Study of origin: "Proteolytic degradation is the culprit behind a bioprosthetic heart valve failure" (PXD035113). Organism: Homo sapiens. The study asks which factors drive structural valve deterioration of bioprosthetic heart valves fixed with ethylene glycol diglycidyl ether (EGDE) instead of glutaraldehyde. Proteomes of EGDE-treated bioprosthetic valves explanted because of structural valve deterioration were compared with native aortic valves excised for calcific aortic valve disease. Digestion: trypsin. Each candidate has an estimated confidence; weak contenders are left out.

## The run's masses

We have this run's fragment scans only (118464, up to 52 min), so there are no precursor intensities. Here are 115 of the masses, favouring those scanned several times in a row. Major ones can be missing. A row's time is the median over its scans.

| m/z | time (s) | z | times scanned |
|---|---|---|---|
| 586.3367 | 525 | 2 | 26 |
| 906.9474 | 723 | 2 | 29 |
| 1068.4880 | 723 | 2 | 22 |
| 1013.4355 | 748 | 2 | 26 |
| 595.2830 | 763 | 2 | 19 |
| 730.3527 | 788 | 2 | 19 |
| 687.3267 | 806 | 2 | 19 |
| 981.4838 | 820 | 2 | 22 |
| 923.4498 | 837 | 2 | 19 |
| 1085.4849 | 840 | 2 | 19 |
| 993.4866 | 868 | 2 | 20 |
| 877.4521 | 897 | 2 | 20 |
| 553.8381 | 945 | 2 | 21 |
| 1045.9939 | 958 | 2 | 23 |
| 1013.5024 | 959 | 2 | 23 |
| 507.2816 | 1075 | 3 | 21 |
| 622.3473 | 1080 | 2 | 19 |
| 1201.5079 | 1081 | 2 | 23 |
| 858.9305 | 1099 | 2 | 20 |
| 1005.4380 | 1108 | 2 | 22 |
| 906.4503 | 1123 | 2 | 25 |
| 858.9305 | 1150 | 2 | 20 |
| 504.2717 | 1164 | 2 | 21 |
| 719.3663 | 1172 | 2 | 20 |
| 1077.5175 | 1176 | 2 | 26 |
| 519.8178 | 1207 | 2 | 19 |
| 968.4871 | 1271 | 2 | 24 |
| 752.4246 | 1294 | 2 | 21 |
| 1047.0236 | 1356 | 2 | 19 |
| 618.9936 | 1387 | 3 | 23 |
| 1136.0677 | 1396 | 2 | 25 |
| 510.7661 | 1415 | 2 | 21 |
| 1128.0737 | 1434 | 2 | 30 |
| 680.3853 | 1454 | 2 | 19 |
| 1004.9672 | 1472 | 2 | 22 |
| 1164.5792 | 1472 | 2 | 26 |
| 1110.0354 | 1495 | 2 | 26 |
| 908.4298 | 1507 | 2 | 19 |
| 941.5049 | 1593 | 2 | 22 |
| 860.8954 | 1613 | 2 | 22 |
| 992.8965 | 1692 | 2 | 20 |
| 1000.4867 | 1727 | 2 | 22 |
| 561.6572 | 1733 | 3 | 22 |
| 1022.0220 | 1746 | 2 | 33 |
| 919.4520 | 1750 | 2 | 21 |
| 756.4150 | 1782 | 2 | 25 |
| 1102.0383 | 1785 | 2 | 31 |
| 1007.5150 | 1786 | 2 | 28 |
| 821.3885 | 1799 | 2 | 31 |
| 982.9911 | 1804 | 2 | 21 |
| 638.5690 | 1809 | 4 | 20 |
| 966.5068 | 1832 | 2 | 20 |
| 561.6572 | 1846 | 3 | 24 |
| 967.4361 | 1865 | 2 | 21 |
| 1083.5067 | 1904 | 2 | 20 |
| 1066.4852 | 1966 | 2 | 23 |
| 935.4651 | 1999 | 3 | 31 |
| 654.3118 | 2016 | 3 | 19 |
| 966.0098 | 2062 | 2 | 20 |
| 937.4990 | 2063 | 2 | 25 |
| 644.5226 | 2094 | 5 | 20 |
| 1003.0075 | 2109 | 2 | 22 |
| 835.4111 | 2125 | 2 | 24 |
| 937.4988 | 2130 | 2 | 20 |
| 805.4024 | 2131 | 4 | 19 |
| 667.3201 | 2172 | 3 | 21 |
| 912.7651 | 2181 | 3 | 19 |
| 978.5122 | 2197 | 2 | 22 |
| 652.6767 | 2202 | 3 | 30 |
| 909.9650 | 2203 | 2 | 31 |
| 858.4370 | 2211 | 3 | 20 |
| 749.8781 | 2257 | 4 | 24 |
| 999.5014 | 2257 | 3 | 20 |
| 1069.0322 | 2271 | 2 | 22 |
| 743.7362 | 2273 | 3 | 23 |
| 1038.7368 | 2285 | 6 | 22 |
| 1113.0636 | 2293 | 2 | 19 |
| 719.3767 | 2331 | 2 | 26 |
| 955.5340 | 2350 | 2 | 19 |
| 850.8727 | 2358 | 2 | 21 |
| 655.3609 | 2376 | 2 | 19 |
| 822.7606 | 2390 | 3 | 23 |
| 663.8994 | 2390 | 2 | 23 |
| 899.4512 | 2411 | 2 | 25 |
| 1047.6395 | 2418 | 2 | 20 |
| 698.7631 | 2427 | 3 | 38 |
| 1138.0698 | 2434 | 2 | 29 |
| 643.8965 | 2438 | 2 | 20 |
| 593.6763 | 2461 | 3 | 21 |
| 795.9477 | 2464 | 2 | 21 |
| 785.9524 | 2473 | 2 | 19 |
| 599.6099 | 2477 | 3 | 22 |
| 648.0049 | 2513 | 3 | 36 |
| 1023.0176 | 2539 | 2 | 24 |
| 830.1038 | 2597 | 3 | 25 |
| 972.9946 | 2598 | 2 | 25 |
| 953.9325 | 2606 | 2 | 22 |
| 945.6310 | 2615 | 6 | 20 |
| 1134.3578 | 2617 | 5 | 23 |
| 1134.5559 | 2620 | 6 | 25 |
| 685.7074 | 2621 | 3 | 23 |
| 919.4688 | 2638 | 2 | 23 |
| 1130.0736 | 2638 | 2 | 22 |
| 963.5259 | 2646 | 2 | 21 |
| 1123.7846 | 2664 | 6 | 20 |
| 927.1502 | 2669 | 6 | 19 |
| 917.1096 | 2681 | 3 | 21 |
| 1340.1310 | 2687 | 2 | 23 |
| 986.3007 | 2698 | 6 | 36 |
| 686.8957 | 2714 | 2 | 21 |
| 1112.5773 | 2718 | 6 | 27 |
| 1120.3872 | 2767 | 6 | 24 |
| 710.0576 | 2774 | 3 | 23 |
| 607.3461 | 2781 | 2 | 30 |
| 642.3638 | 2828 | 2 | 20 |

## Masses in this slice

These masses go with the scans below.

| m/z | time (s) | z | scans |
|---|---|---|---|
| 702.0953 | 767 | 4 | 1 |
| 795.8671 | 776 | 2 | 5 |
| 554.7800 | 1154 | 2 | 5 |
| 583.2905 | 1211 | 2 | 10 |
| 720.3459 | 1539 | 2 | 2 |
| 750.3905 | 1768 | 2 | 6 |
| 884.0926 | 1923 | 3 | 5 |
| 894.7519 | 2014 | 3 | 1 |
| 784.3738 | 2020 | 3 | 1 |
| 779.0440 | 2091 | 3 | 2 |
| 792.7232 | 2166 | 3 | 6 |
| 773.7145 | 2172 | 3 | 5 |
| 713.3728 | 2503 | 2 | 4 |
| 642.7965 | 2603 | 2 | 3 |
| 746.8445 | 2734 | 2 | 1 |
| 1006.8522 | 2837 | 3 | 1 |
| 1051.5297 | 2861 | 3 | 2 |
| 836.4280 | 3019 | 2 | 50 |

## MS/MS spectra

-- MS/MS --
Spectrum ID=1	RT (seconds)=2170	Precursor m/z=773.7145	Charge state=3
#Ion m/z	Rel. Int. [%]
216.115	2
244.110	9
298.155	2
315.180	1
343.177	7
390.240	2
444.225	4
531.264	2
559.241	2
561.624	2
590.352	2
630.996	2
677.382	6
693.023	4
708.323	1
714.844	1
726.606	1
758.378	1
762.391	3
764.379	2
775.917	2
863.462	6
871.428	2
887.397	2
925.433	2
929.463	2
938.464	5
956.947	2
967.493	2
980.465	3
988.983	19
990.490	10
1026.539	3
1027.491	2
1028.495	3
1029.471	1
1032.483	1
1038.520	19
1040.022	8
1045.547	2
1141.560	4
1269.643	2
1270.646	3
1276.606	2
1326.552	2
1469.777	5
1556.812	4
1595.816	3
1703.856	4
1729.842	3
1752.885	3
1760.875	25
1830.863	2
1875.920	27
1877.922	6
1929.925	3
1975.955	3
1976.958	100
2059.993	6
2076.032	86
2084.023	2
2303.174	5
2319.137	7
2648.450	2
ID: GWVTDGFSSLKDYWSTVKDK, very strong, 99%
Ions assigned: 216.12 is a2, 244.11 is b2, 315.18 is a3, 343.18 is b3, 390.24 is y3, 444.23 is b4, 559.24 is b5, 590.35 is y5, 677.38 is y6, 863.46 is y7, 929.46 is y16-H2O 2+, 938.46 is y16 2+, 956.95 is b17-NH3 2+, 980.47 is y17-NH3 2+, 988.98 is y17 2+, 1026.54 is y8, 1032.48 is b10-H2O, 1038.52 is y18 2+, 1141.56 is y9, 1269.64 is y10, 1276.61 is b12-NH3, 1469.78 is y12, 1556.81 is y13, 1703.86 is y14, 1760.88 is y15, 1830.86 is b16, 1875.92 is y16, 1929.93 is b17, 1976.96 is y17, 2076.03 is y18, 2319.14 is prec

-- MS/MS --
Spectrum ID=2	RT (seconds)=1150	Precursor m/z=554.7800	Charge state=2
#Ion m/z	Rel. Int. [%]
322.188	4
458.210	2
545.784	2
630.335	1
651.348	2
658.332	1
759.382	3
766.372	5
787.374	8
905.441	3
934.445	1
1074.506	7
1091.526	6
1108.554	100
ID: WRDSLEFR, very strong, 99%
Ions assigned: 322.19 is y2, 630.34 is a5, 651.35 is y5, 658.33 is b5, 759.38 is a6, 766.37 is y6, 787.37 is b6, 905.44 is y7-NH3, 934.45 is b7, 1108.55 is prec

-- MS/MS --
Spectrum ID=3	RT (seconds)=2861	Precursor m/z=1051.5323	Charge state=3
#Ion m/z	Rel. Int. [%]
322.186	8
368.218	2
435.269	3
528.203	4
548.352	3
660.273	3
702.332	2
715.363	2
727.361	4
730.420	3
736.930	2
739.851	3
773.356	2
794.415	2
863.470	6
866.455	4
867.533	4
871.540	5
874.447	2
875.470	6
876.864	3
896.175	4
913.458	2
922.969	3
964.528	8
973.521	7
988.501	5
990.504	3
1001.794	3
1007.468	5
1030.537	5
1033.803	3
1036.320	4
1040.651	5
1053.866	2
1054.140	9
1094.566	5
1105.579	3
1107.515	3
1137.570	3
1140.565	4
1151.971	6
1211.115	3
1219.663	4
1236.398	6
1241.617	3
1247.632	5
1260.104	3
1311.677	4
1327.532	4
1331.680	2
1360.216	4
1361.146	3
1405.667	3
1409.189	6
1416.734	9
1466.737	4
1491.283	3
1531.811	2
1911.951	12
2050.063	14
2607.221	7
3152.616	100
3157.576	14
ID: SIKETSVEVEWDPLDIAFETWEIIFR, strong, 90%
Ions assigned: 322.19 is y2, 435.27 is y3, 548.35 is y4, 702.33 is b12 2+, 863.47 is y6, 866.46 is y14-H2O 2+, 874.45 is b8, 875.47 is y14 2+, 964.53 is y7, 973.52 is b9, 1311.68 is y10

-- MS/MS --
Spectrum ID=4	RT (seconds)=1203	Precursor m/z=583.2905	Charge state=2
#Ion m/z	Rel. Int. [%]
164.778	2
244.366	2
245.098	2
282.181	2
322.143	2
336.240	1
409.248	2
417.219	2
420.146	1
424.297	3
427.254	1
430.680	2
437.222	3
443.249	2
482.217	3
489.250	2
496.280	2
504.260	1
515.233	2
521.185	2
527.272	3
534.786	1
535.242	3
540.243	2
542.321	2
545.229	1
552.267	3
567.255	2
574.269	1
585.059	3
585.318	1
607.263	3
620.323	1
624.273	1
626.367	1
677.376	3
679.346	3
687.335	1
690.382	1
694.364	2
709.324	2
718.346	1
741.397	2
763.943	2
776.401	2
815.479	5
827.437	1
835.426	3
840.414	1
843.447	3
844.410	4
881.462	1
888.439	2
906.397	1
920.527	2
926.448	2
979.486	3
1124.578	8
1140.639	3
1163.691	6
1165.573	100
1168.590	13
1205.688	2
ID: WRD(cam)SLEFR, very weak, 15%; else (cam)-WRDSLEFR, very weak, 10%
Ions assigned under the best match: 515.23 is b3, 844.41 is b6, 979.49 is y7, 1165.57 is prec

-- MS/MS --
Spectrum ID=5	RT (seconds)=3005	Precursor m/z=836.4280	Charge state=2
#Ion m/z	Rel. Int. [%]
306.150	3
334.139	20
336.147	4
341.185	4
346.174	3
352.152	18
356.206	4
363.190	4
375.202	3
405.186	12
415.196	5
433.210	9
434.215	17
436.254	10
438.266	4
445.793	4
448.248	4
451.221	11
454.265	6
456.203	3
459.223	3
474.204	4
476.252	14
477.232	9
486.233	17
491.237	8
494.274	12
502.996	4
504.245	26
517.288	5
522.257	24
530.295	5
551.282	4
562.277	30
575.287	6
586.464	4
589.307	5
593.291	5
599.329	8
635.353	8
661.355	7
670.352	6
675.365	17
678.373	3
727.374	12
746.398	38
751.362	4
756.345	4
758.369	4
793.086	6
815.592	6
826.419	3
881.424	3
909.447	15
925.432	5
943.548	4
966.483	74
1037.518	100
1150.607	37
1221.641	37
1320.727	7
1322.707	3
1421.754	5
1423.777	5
ID: SYTVAIAGYALAQMGR, very strong, 99%
Ions assigned: 334.14 is b3-H2O, 352.15 is b3, 433.21 is b4-H2O, 451.22 is b4, 491.24 is y4, 504.25 is b5-H2O, 522.26 is b5, 562.28 is y5, 675.37 is y6, 746.40 is y7, 909.45 is y8, 966.48 is y9, 1037.52 is y10, 1150.61 is y11, 1221.64 is y12, 1320.73 is y13, 1421.75 is y14

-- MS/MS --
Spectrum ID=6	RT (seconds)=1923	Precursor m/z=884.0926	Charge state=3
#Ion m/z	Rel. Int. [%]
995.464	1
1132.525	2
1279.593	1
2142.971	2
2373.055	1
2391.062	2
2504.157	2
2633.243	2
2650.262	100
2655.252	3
ID: LVRPEVDVMC(cam)TAFHDNEETFLK, strong, 90%
Ions assigned: 995.46 is y8, 1132.53 is y9, 1279.59 is y10, 2142.97 is b18, 2373.06 is b20-H2O, 2391.06 is b20, 2504.16 is b21, 2650.26 is prec

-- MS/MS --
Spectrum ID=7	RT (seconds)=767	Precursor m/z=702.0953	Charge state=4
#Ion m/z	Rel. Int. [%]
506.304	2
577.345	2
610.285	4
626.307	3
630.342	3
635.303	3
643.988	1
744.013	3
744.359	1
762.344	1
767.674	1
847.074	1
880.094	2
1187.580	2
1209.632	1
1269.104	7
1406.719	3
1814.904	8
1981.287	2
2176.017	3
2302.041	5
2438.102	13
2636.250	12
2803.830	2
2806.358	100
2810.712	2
ID: AVVVHAGEDDLGRGGNQASVENGNAGRR, weak, 60%
Ions assigned: 506.30 is b5, 577.35 is b6, 630.34 is y6, 2176.02 is b22

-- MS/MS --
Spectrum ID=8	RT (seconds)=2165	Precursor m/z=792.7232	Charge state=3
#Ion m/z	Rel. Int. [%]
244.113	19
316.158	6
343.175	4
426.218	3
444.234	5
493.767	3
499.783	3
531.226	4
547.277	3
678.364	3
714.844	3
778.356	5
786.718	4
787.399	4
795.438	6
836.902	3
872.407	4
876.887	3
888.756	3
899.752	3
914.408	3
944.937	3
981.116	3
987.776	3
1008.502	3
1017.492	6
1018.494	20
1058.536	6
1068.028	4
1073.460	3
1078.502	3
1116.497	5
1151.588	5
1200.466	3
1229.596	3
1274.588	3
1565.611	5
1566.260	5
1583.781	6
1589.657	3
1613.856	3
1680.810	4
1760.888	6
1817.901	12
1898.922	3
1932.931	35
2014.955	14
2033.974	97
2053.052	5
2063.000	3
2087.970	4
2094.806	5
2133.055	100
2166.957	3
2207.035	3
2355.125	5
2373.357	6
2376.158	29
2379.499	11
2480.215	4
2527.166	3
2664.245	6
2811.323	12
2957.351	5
ID: GWVTDGFSSLK(cam)DYWSTVKDK, very weak, 15%; else GWVTDGFSSLKDYWSTVK(cam)DK, very weak, 10%; else GWVTDGFSSLKD(cam)YWSTVKDK, very weak, 5%
Ions assigned under the best match: 343.18 is b3, 786.72 is prec-H2O 3+, 1017.49 is y17 2+, 1760.89 is y14, 1817.90 is y15, 1932.93 is y16, 2033.97 is y17, 2133.06 is y18, 2376.16 is prec

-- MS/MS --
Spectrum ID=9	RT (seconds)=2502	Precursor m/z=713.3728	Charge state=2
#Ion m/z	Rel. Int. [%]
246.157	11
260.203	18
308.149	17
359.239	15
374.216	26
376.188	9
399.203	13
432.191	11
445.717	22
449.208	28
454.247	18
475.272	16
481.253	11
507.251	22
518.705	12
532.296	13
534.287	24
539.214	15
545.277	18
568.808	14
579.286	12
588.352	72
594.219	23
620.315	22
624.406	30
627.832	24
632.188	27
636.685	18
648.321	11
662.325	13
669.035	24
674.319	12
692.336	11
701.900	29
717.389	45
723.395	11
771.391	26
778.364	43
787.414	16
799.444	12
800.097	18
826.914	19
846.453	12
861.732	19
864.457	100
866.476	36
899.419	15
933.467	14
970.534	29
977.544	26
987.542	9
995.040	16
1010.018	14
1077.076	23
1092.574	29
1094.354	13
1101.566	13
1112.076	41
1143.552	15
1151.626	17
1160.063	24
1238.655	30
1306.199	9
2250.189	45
ID: SVFDIFELTGAAR, very strong, 99%
Ions assigned: 246.16 is y2, 374.22 is y4, 376.19 is FDI internal, 449.21 is b4, 588.35 is y6, 620.32 is y11 2+, 717.39 is y7, 846.45 is y8-H2O, 864.46 is y8, 933.47 is b8-H2O, 977.54 is y9, 1092.57 is y10

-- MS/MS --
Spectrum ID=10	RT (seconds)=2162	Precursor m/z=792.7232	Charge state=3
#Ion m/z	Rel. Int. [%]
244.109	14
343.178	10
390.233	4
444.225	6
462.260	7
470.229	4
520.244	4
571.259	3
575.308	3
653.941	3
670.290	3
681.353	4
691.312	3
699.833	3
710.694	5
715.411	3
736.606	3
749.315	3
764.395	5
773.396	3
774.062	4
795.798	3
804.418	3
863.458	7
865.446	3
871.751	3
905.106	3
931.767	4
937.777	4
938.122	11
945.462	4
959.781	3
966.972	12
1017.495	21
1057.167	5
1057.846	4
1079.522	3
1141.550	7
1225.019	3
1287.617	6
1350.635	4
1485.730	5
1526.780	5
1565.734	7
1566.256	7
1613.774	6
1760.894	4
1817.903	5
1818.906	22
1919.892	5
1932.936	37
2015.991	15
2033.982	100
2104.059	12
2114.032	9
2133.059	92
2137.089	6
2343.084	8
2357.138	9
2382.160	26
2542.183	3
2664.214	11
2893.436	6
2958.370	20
Against scan 1, the neutral mass is about 57.03 Da heavier. Recurring here: scan 1's b2, b3, b4, y3, y7 and y9. Shifted by that mass, divided by the ion's charge: that scan's y12 to 1526.78, y14 to 1760.89, y15 to 1817.90, y16 to 1932.94, y16 2+ to 966.97.
ID: GWVTDGFSSLK(cam)DYWSTVKDK, moderate, 70%
Ions assigned: 244.11 is b2, 343.18 is b3, 390.23 is y3, 444.23 is b4, 863.46 is y7, 966.97 is y16 2+, 1017.50 is y17 2+, 1141.55 is y9, 1350.64 is b12, 1526.78 is y12, 1760.89 is y14, 1817.90 is y15, 1932.94 is y16, 2015.99 is y17-H2O, 2033.98 is y17, 2133.06 is y18

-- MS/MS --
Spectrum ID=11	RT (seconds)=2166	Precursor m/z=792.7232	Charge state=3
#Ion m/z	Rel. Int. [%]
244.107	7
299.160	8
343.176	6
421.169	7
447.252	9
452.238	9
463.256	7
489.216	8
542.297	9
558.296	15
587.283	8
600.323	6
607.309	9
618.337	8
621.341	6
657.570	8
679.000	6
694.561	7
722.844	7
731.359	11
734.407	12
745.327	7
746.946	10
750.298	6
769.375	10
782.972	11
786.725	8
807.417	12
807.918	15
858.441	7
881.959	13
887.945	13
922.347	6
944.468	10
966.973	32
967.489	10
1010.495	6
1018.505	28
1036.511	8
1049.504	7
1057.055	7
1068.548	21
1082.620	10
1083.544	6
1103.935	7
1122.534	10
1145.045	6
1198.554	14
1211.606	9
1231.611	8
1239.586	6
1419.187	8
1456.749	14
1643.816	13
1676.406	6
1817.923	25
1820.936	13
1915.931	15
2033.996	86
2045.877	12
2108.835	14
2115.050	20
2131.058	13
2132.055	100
Against scan 1, this peptide measures about 57.03 Da heavier. Recurring here: that scan's b2 and b3. Moved by the same mass, divided by the ion's charge: scan 1's y6 to 734.41, y8 to 1083.54, y15 to 1817.92, y16 2+ to 966.97, y17 to 2034.00.
ID: GWVTDGFSSLKDYWSTVK(cam)DK, weak, 50%; else GWVTDGFSSLKDYWSTVKD(cam)K, very weak, 20%
Ions assigned under the best match: 244.11 is b2, 343.18 is b3, 447.25 is y3, 452.24 is y7-NH3 2+, 734.41 is y6, 745.33 is b7-H2O, 786.73 is prec-H2O 3+, 807.42 is y13 2+, 807.92 is y13 2+ 13C, 966.97 is y16 2+, 1049.50 is b18-NH3 2+, 1083.54 is y8, 1198.55 is y9, 1817.92 is y15, 1915.93 is y16-NH3, 2034.00 is y17, 2115.05 is b18

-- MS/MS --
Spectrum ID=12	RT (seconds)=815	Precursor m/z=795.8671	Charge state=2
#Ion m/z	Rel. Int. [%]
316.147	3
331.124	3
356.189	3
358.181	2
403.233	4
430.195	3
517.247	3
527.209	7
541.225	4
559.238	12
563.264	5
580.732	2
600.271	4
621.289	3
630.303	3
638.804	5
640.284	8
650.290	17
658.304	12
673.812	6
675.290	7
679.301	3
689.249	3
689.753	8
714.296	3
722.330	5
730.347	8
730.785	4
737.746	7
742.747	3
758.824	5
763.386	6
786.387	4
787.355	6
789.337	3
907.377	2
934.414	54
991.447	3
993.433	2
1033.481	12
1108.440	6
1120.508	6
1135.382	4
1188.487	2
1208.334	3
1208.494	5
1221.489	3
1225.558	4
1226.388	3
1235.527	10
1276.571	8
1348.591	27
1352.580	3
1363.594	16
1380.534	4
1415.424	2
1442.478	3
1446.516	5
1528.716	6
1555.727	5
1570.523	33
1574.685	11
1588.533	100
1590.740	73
ID: LQNN(deam)ENNISC(cam)VER, weak, 50%; else LQ(deam)NNENNISC(cam)VER, very weak, 20%; else LQNNENNISC(cam)VER as its M+1 isotope, very weak, 10%
Ions assigned under the best match: 356.19 is b3, 403.23 is y3, 563.26 is y4, 600.27 is b5, 650.29 is y5, 675.29 is y11 2+, 714.30 is b6, 763.39 is y6, 787.36 is prec-NH3 2+, 991.45 is y8, 1120.51 is y9, 1188.49 is b10, 1235.53 is y10

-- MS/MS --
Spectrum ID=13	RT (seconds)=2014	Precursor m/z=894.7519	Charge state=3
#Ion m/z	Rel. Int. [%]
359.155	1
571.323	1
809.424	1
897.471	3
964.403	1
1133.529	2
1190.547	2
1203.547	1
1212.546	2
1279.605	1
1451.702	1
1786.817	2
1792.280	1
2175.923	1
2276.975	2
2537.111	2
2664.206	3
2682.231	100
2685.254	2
ID: LVRP(ox)EVDVM(ox)C(cam)TAFHDNEETFLK, very weak, 30%
Ions assigned: 1279.61 is y10, 1451.70 is y12

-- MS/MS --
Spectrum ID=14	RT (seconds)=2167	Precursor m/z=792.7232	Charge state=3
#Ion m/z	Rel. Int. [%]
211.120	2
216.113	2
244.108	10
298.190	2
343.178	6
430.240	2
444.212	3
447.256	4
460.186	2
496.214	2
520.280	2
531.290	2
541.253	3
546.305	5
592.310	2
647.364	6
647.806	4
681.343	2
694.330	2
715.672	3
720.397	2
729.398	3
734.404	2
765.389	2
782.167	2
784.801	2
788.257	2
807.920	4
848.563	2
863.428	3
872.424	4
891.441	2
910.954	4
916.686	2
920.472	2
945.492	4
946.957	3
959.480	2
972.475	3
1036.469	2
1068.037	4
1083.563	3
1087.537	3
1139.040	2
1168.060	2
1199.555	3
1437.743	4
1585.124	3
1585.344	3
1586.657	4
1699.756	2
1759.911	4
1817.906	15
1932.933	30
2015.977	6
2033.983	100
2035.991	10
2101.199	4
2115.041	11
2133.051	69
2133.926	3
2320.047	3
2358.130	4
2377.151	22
ID: GWVTDGFSSLKDYWSTVK(cam)DK, weak, 45%; else GWVTDGFSSLKDYWSTVKD(cam)K, very weak, 20%; else GWVTDGFSSLKDYWSTVKDK(cam), very weak, 5%
Ions assigned under the best match: 216.11 is a2, 244.11 is b2, 343.18 is b3, 447.26 is y3, 520.28 is LKDY internal, 734.40 is y6, 1817.91 is y15, 1932.93 is y16, 2015.98 is y17-H2O, 2033.98 is y17, 2133.05 is y18

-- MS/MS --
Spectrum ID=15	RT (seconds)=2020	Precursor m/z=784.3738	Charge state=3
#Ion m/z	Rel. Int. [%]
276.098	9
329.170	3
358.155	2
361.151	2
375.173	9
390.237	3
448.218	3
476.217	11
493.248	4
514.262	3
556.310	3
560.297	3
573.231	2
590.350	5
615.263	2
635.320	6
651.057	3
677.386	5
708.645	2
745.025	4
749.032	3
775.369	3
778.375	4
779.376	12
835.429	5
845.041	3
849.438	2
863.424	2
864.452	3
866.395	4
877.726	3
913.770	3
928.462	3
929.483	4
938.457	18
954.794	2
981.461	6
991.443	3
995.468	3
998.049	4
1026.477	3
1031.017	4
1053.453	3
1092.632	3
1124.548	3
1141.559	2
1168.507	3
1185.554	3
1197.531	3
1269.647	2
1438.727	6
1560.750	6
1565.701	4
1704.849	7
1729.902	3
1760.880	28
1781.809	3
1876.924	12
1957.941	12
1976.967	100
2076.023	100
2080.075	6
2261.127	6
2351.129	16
ID: GW(diox)VTDGFSSLKDYWSTVKDK, weak, 40%
Ions assigned: 276.10 is b2, 375.17 is b3, 390.24 is y3, 448.22 is a4, 476.22 is b4, 573.23 is b5-H2O, 590.35 is y5, 635.32 is y10 2+, 677.39 is y6, 778.38 is prec-H2O 3+, 938.46 is y16 2+, 981.46 is b17 2+, 1124.55 is y9-NH3, 1141.56 is y9, 1269.65 is y10, 1760.88 is y15, 1976.97 is y17, 2076.02 is y18, 2351.13 is prec

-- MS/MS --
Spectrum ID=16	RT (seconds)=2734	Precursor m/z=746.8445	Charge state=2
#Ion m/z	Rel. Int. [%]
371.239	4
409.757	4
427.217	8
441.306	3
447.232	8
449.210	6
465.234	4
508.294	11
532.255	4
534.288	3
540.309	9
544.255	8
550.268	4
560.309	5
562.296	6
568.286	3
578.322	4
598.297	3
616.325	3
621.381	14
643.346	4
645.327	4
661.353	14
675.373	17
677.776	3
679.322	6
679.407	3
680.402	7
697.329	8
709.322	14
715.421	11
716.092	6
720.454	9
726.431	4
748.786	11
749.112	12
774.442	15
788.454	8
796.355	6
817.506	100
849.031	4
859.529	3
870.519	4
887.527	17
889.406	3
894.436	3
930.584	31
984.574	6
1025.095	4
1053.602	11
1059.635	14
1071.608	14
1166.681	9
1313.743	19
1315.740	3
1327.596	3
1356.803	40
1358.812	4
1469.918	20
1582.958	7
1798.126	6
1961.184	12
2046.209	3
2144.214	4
ID: TFPGFFSPM(ox)LGEF, weak, 45%; else TFPGFFSP(ox)MLGEF, weak, 40%
Ions assigned under the best match: 447.23 is y4-H2O, 465.23 is y4, 532.26 is b5-H2O, 550.27 is b5, 645.33 is y6-CH4SO, 679.32 is b6-H2O, 697.33 is b6, 709.32 is y6, 796.36 is y7, 1327.60 is b12

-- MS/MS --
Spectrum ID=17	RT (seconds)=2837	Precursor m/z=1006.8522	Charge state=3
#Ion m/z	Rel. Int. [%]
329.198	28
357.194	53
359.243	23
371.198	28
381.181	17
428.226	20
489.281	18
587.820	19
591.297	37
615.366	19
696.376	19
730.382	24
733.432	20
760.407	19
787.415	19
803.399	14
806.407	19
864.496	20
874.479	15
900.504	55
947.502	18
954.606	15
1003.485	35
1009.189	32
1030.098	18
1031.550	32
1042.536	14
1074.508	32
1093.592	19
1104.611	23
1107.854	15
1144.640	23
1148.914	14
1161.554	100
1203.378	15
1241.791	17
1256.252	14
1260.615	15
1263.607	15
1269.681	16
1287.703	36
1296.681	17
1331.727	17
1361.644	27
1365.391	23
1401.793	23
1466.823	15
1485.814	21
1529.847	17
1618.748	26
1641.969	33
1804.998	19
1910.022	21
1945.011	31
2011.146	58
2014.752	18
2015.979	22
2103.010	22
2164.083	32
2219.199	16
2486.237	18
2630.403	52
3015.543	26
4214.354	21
ID: (cam)-LWAYLTIQQLLEQTVSASDADQQALR, moderate, 75%
Ions assigned: 329.20 is a2, 357.19 is b2, 359.24 is y3, 428.23 is b3, 591.30 is b4, 615.37 is y5, 730.38 is y6, 787.42 is b6-H2O, 900.50 is b7-H2O, 1003.49 is y9, 1042.54 is y19-NH3 2+, 1074.51 is y10, 1161.55 is y11, 1260.62 is y12, 1269.68 is b10-H2O, 1287.70 is b10, 1361.64 is y13, 1529.85 is b12, 1618.75 is y15, 1945.01 is b16

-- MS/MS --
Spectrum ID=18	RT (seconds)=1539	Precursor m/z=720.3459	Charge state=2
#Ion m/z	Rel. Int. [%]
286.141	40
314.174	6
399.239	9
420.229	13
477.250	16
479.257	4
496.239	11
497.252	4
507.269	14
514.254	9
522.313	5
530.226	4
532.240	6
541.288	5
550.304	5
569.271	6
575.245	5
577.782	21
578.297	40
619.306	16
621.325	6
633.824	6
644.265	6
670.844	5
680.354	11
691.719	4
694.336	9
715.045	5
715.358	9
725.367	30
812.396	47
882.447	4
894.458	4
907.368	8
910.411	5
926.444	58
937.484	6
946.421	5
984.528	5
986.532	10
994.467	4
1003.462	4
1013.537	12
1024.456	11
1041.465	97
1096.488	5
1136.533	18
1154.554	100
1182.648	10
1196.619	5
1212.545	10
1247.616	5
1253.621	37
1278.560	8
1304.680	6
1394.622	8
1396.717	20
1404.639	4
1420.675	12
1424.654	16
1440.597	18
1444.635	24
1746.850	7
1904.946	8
ID: GEVLDNSFTGGICK, very strong, 99%
Ions assigned: 286.14 is b3, 420.23 is y4, 477.25 is y5, 496.24 is b5-H2O, 514.25 is b5, 569.27 is y11-NH3 2+, 577.78 is y11 2+, 578.30 is y6, 725.37 is y7, 812.40 is y8, 926.44 is y9, 946.42 is b9-NH3, 1041.47 is y10, 1136.53 is y11-H2O, 1154.55 is y11, 1253.62 is y12

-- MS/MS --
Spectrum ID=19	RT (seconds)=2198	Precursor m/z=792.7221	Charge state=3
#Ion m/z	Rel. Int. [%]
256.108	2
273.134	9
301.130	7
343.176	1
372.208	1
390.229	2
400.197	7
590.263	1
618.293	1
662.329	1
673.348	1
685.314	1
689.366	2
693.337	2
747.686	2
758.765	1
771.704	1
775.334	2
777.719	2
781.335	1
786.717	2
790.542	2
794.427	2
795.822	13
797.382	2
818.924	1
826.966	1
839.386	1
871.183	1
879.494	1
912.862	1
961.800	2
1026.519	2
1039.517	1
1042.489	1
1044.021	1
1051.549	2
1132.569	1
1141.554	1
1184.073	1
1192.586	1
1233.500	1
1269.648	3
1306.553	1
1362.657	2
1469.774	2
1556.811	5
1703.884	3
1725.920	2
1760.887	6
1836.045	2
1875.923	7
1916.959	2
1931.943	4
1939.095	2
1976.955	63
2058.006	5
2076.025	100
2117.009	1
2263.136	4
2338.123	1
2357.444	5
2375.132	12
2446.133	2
Compared with scan 1, this peptide measures about 57.02 Da heavier. The peaks in common include that scan's y10, y12, y13, y14, y15, y16, y17 and y18. Shifted by that mass: that scan's b2 to 301.13, b3 to 400.20.
ID: (cam)-GWVTDGFSSLKDYWSTVKDK, moderate, 70%
Ions assigned: 273.13 is a2, 301.13 is b2, 372.21 is a3, 390.23 is y3, 400.20 is b3, 786.72 is prec-H2O 3+, 1026.52 is y8, 1141.55 is y9, 1269.65 is y10, 1469.77 is y12, 1556.81 is y13, 1703.88 is y14, 1760.89 is y15, 1875.92 is y16, 1976.96 is y17, 2058.01 is y18-H2O, 2076.03 is y18

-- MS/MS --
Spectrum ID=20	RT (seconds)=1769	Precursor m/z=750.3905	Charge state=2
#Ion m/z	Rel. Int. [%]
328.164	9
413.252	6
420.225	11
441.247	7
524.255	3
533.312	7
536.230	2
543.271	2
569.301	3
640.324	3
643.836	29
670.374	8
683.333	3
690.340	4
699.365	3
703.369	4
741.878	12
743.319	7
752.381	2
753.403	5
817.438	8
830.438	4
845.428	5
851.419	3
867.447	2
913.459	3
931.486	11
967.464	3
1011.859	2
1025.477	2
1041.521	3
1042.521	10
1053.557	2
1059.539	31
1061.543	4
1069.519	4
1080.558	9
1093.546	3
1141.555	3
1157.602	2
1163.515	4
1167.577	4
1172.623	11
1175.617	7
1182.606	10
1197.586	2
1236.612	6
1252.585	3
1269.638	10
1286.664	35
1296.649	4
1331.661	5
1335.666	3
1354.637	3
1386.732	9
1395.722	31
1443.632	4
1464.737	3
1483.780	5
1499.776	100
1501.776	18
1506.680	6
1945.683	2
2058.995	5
ID: NVNIQNFHISWK, very strong, 99%
Ions assigned: 328.16 is b3, 413.25 is a4, 420.23 is y3, 441.25 is b4, 533.31 is y4, 569.30 is b5, 643.84 is y10 2+, 670.37 is y5, 741.88 is prec-NH3 2+, 817.44 is y6, 913.46 is y7-H2O, 931.49 is y7, 967.46 is b8, 1041.52 is y8-H2O, 1042.52 is y8-NH3, 1059.54 is y8, 1080.56 is b9, 1167.58 is b10, 1172.62 is y9, 1269.64 is y10-NH3, 1286.66 is y10, 1335.67 is b11-H2O, 1499.78 is prec

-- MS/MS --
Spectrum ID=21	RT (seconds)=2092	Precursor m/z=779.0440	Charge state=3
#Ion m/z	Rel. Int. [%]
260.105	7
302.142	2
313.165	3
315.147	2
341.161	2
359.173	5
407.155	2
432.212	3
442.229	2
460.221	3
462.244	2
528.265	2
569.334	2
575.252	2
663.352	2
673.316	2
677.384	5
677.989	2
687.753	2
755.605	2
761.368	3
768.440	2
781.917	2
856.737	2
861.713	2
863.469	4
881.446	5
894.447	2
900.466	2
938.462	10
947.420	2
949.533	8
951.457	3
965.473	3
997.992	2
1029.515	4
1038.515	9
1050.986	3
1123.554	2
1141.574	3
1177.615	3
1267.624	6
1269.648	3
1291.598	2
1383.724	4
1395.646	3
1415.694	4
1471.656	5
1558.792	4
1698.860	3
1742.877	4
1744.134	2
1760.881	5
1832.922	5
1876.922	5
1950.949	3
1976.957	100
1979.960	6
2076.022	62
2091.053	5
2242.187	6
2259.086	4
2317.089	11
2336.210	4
ID: GW(ox)VTDGFSSLKDYWSTVKDK, weak, 40%
Ions assigned: 260.11 is b2, 341.16 is b3-H2O, 359.17 is b3, 407.16 is DGFS internal, 460.22 is b4, 575.25 is b5, 677.38 is y6, 863.47 is y7, 938.46 is y16 2+, 1029.52 is y18-H2O 2+, 1038.52 is y18 2+, 1123.55 is y9-H2O, 1141.57 is y9, 1269.65 is y10, 1291.60 is b12-H2O, 1742.88 is y15-H2O, 1760.88 is y15, 1976.96 is y17, 2076.02 is y18

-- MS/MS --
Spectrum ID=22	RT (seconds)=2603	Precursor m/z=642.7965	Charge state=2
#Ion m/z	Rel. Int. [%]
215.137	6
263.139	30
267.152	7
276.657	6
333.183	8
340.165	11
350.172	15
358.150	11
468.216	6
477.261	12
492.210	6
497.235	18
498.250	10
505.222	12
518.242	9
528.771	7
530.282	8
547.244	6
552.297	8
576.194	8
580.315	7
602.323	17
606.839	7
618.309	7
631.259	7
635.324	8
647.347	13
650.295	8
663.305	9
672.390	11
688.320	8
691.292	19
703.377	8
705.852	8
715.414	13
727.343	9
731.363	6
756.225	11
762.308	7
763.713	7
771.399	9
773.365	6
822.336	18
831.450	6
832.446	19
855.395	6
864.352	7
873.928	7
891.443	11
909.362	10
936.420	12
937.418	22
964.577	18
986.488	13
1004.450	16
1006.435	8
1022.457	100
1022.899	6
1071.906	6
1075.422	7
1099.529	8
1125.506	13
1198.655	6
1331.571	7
ID: GHYFWMLSPF, very strong, 99%
Ions assigned: 263.14 is y2, 350.17 is y3, 358.15 is b3, 468.22 is b7 2+, 505.22 is b4, 518.24 is WMLS internal, 663.31 is a5, 691.29 is b5, 822.34 is b6, 1004.45 is b8-H2O, 1022.46 is b8

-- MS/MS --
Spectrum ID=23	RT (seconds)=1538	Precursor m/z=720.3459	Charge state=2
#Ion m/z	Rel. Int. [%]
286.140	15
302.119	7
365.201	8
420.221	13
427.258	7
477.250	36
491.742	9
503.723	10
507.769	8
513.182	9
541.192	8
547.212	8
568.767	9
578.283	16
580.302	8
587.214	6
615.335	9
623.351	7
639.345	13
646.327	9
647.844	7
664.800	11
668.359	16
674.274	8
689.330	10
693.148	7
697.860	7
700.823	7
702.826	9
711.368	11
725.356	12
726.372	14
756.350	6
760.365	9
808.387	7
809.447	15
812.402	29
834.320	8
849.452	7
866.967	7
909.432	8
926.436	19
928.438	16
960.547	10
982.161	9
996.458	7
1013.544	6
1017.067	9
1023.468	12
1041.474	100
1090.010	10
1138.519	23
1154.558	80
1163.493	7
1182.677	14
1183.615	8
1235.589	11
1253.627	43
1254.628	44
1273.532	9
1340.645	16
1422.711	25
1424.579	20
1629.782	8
The same precursor as scan 18 and at about the same time. Recurring here: scan 18's y4, y5, y7, y8, y9, y10, y11 and y12.
ID: GEVLDNSFTGGICK, very strong, 99%
Ions assigned: 286.14 is b3, 420.22 is y4, 477.25 is y5, 568.77 is y11-H2O 2+, 725.36 is y7, 812.40 is y8, 926.44 is y9, 1023.47 is y10-H2O, 1041.47 is y10, 1154.56 is y11, 1235.59 is y12-H2O, 1253.63 is y12, 1254.63 is y12 13C

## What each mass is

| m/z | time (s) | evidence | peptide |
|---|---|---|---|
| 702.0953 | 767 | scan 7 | AVVVHAGEDDLGRGGNQASVENGNAGRR (uncertain) |
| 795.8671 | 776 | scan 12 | LQNN(deam)ENNISC(cam)VER (only a guess) |
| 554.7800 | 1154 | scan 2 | WRDSLEFR |
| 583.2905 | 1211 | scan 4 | WRD(cam)SLEFR (only a guess) |
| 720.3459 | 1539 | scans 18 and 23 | GEVLDNSFTGGICK |
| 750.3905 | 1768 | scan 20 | NVNIQNFHISWK |
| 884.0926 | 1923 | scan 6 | LVRPEVDVMC(cam)TAFHDNEETFLK |
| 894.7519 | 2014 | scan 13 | LVRP(ox)EVDVM(ox)C(cam)TAFHDNEETFLK (only a guess) |
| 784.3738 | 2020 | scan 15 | GW(diox)VTDGFSSLKDYWSTVKDK (only a guess) |
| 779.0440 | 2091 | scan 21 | GW(ox)VTDGFSSLKDYWSTVKDK (only a guess) |
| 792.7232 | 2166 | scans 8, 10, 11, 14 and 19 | (cam)-GWVTDGFSSLKDYWSTVKDK (uncertain) |
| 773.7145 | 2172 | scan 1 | GWVTDGFSSLKDYWSTVKDK |
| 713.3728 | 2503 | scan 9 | SVFDIFELTGAAR |
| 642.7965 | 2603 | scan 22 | GHYFWMLSPF |
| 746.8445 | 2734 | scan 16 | TFPGFFSPM(ox)LGEF (site uncertain) |
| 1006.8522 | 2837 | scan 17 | (cam)-LWAYLTIQQLLEQTVSASDADQQALR (uncertain) |
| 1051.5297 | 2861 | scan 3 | SIKETSVEVEWDPLDIAFETWEIIFR |
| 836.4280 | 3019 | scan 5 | SYTVAIAGYALAQMGR |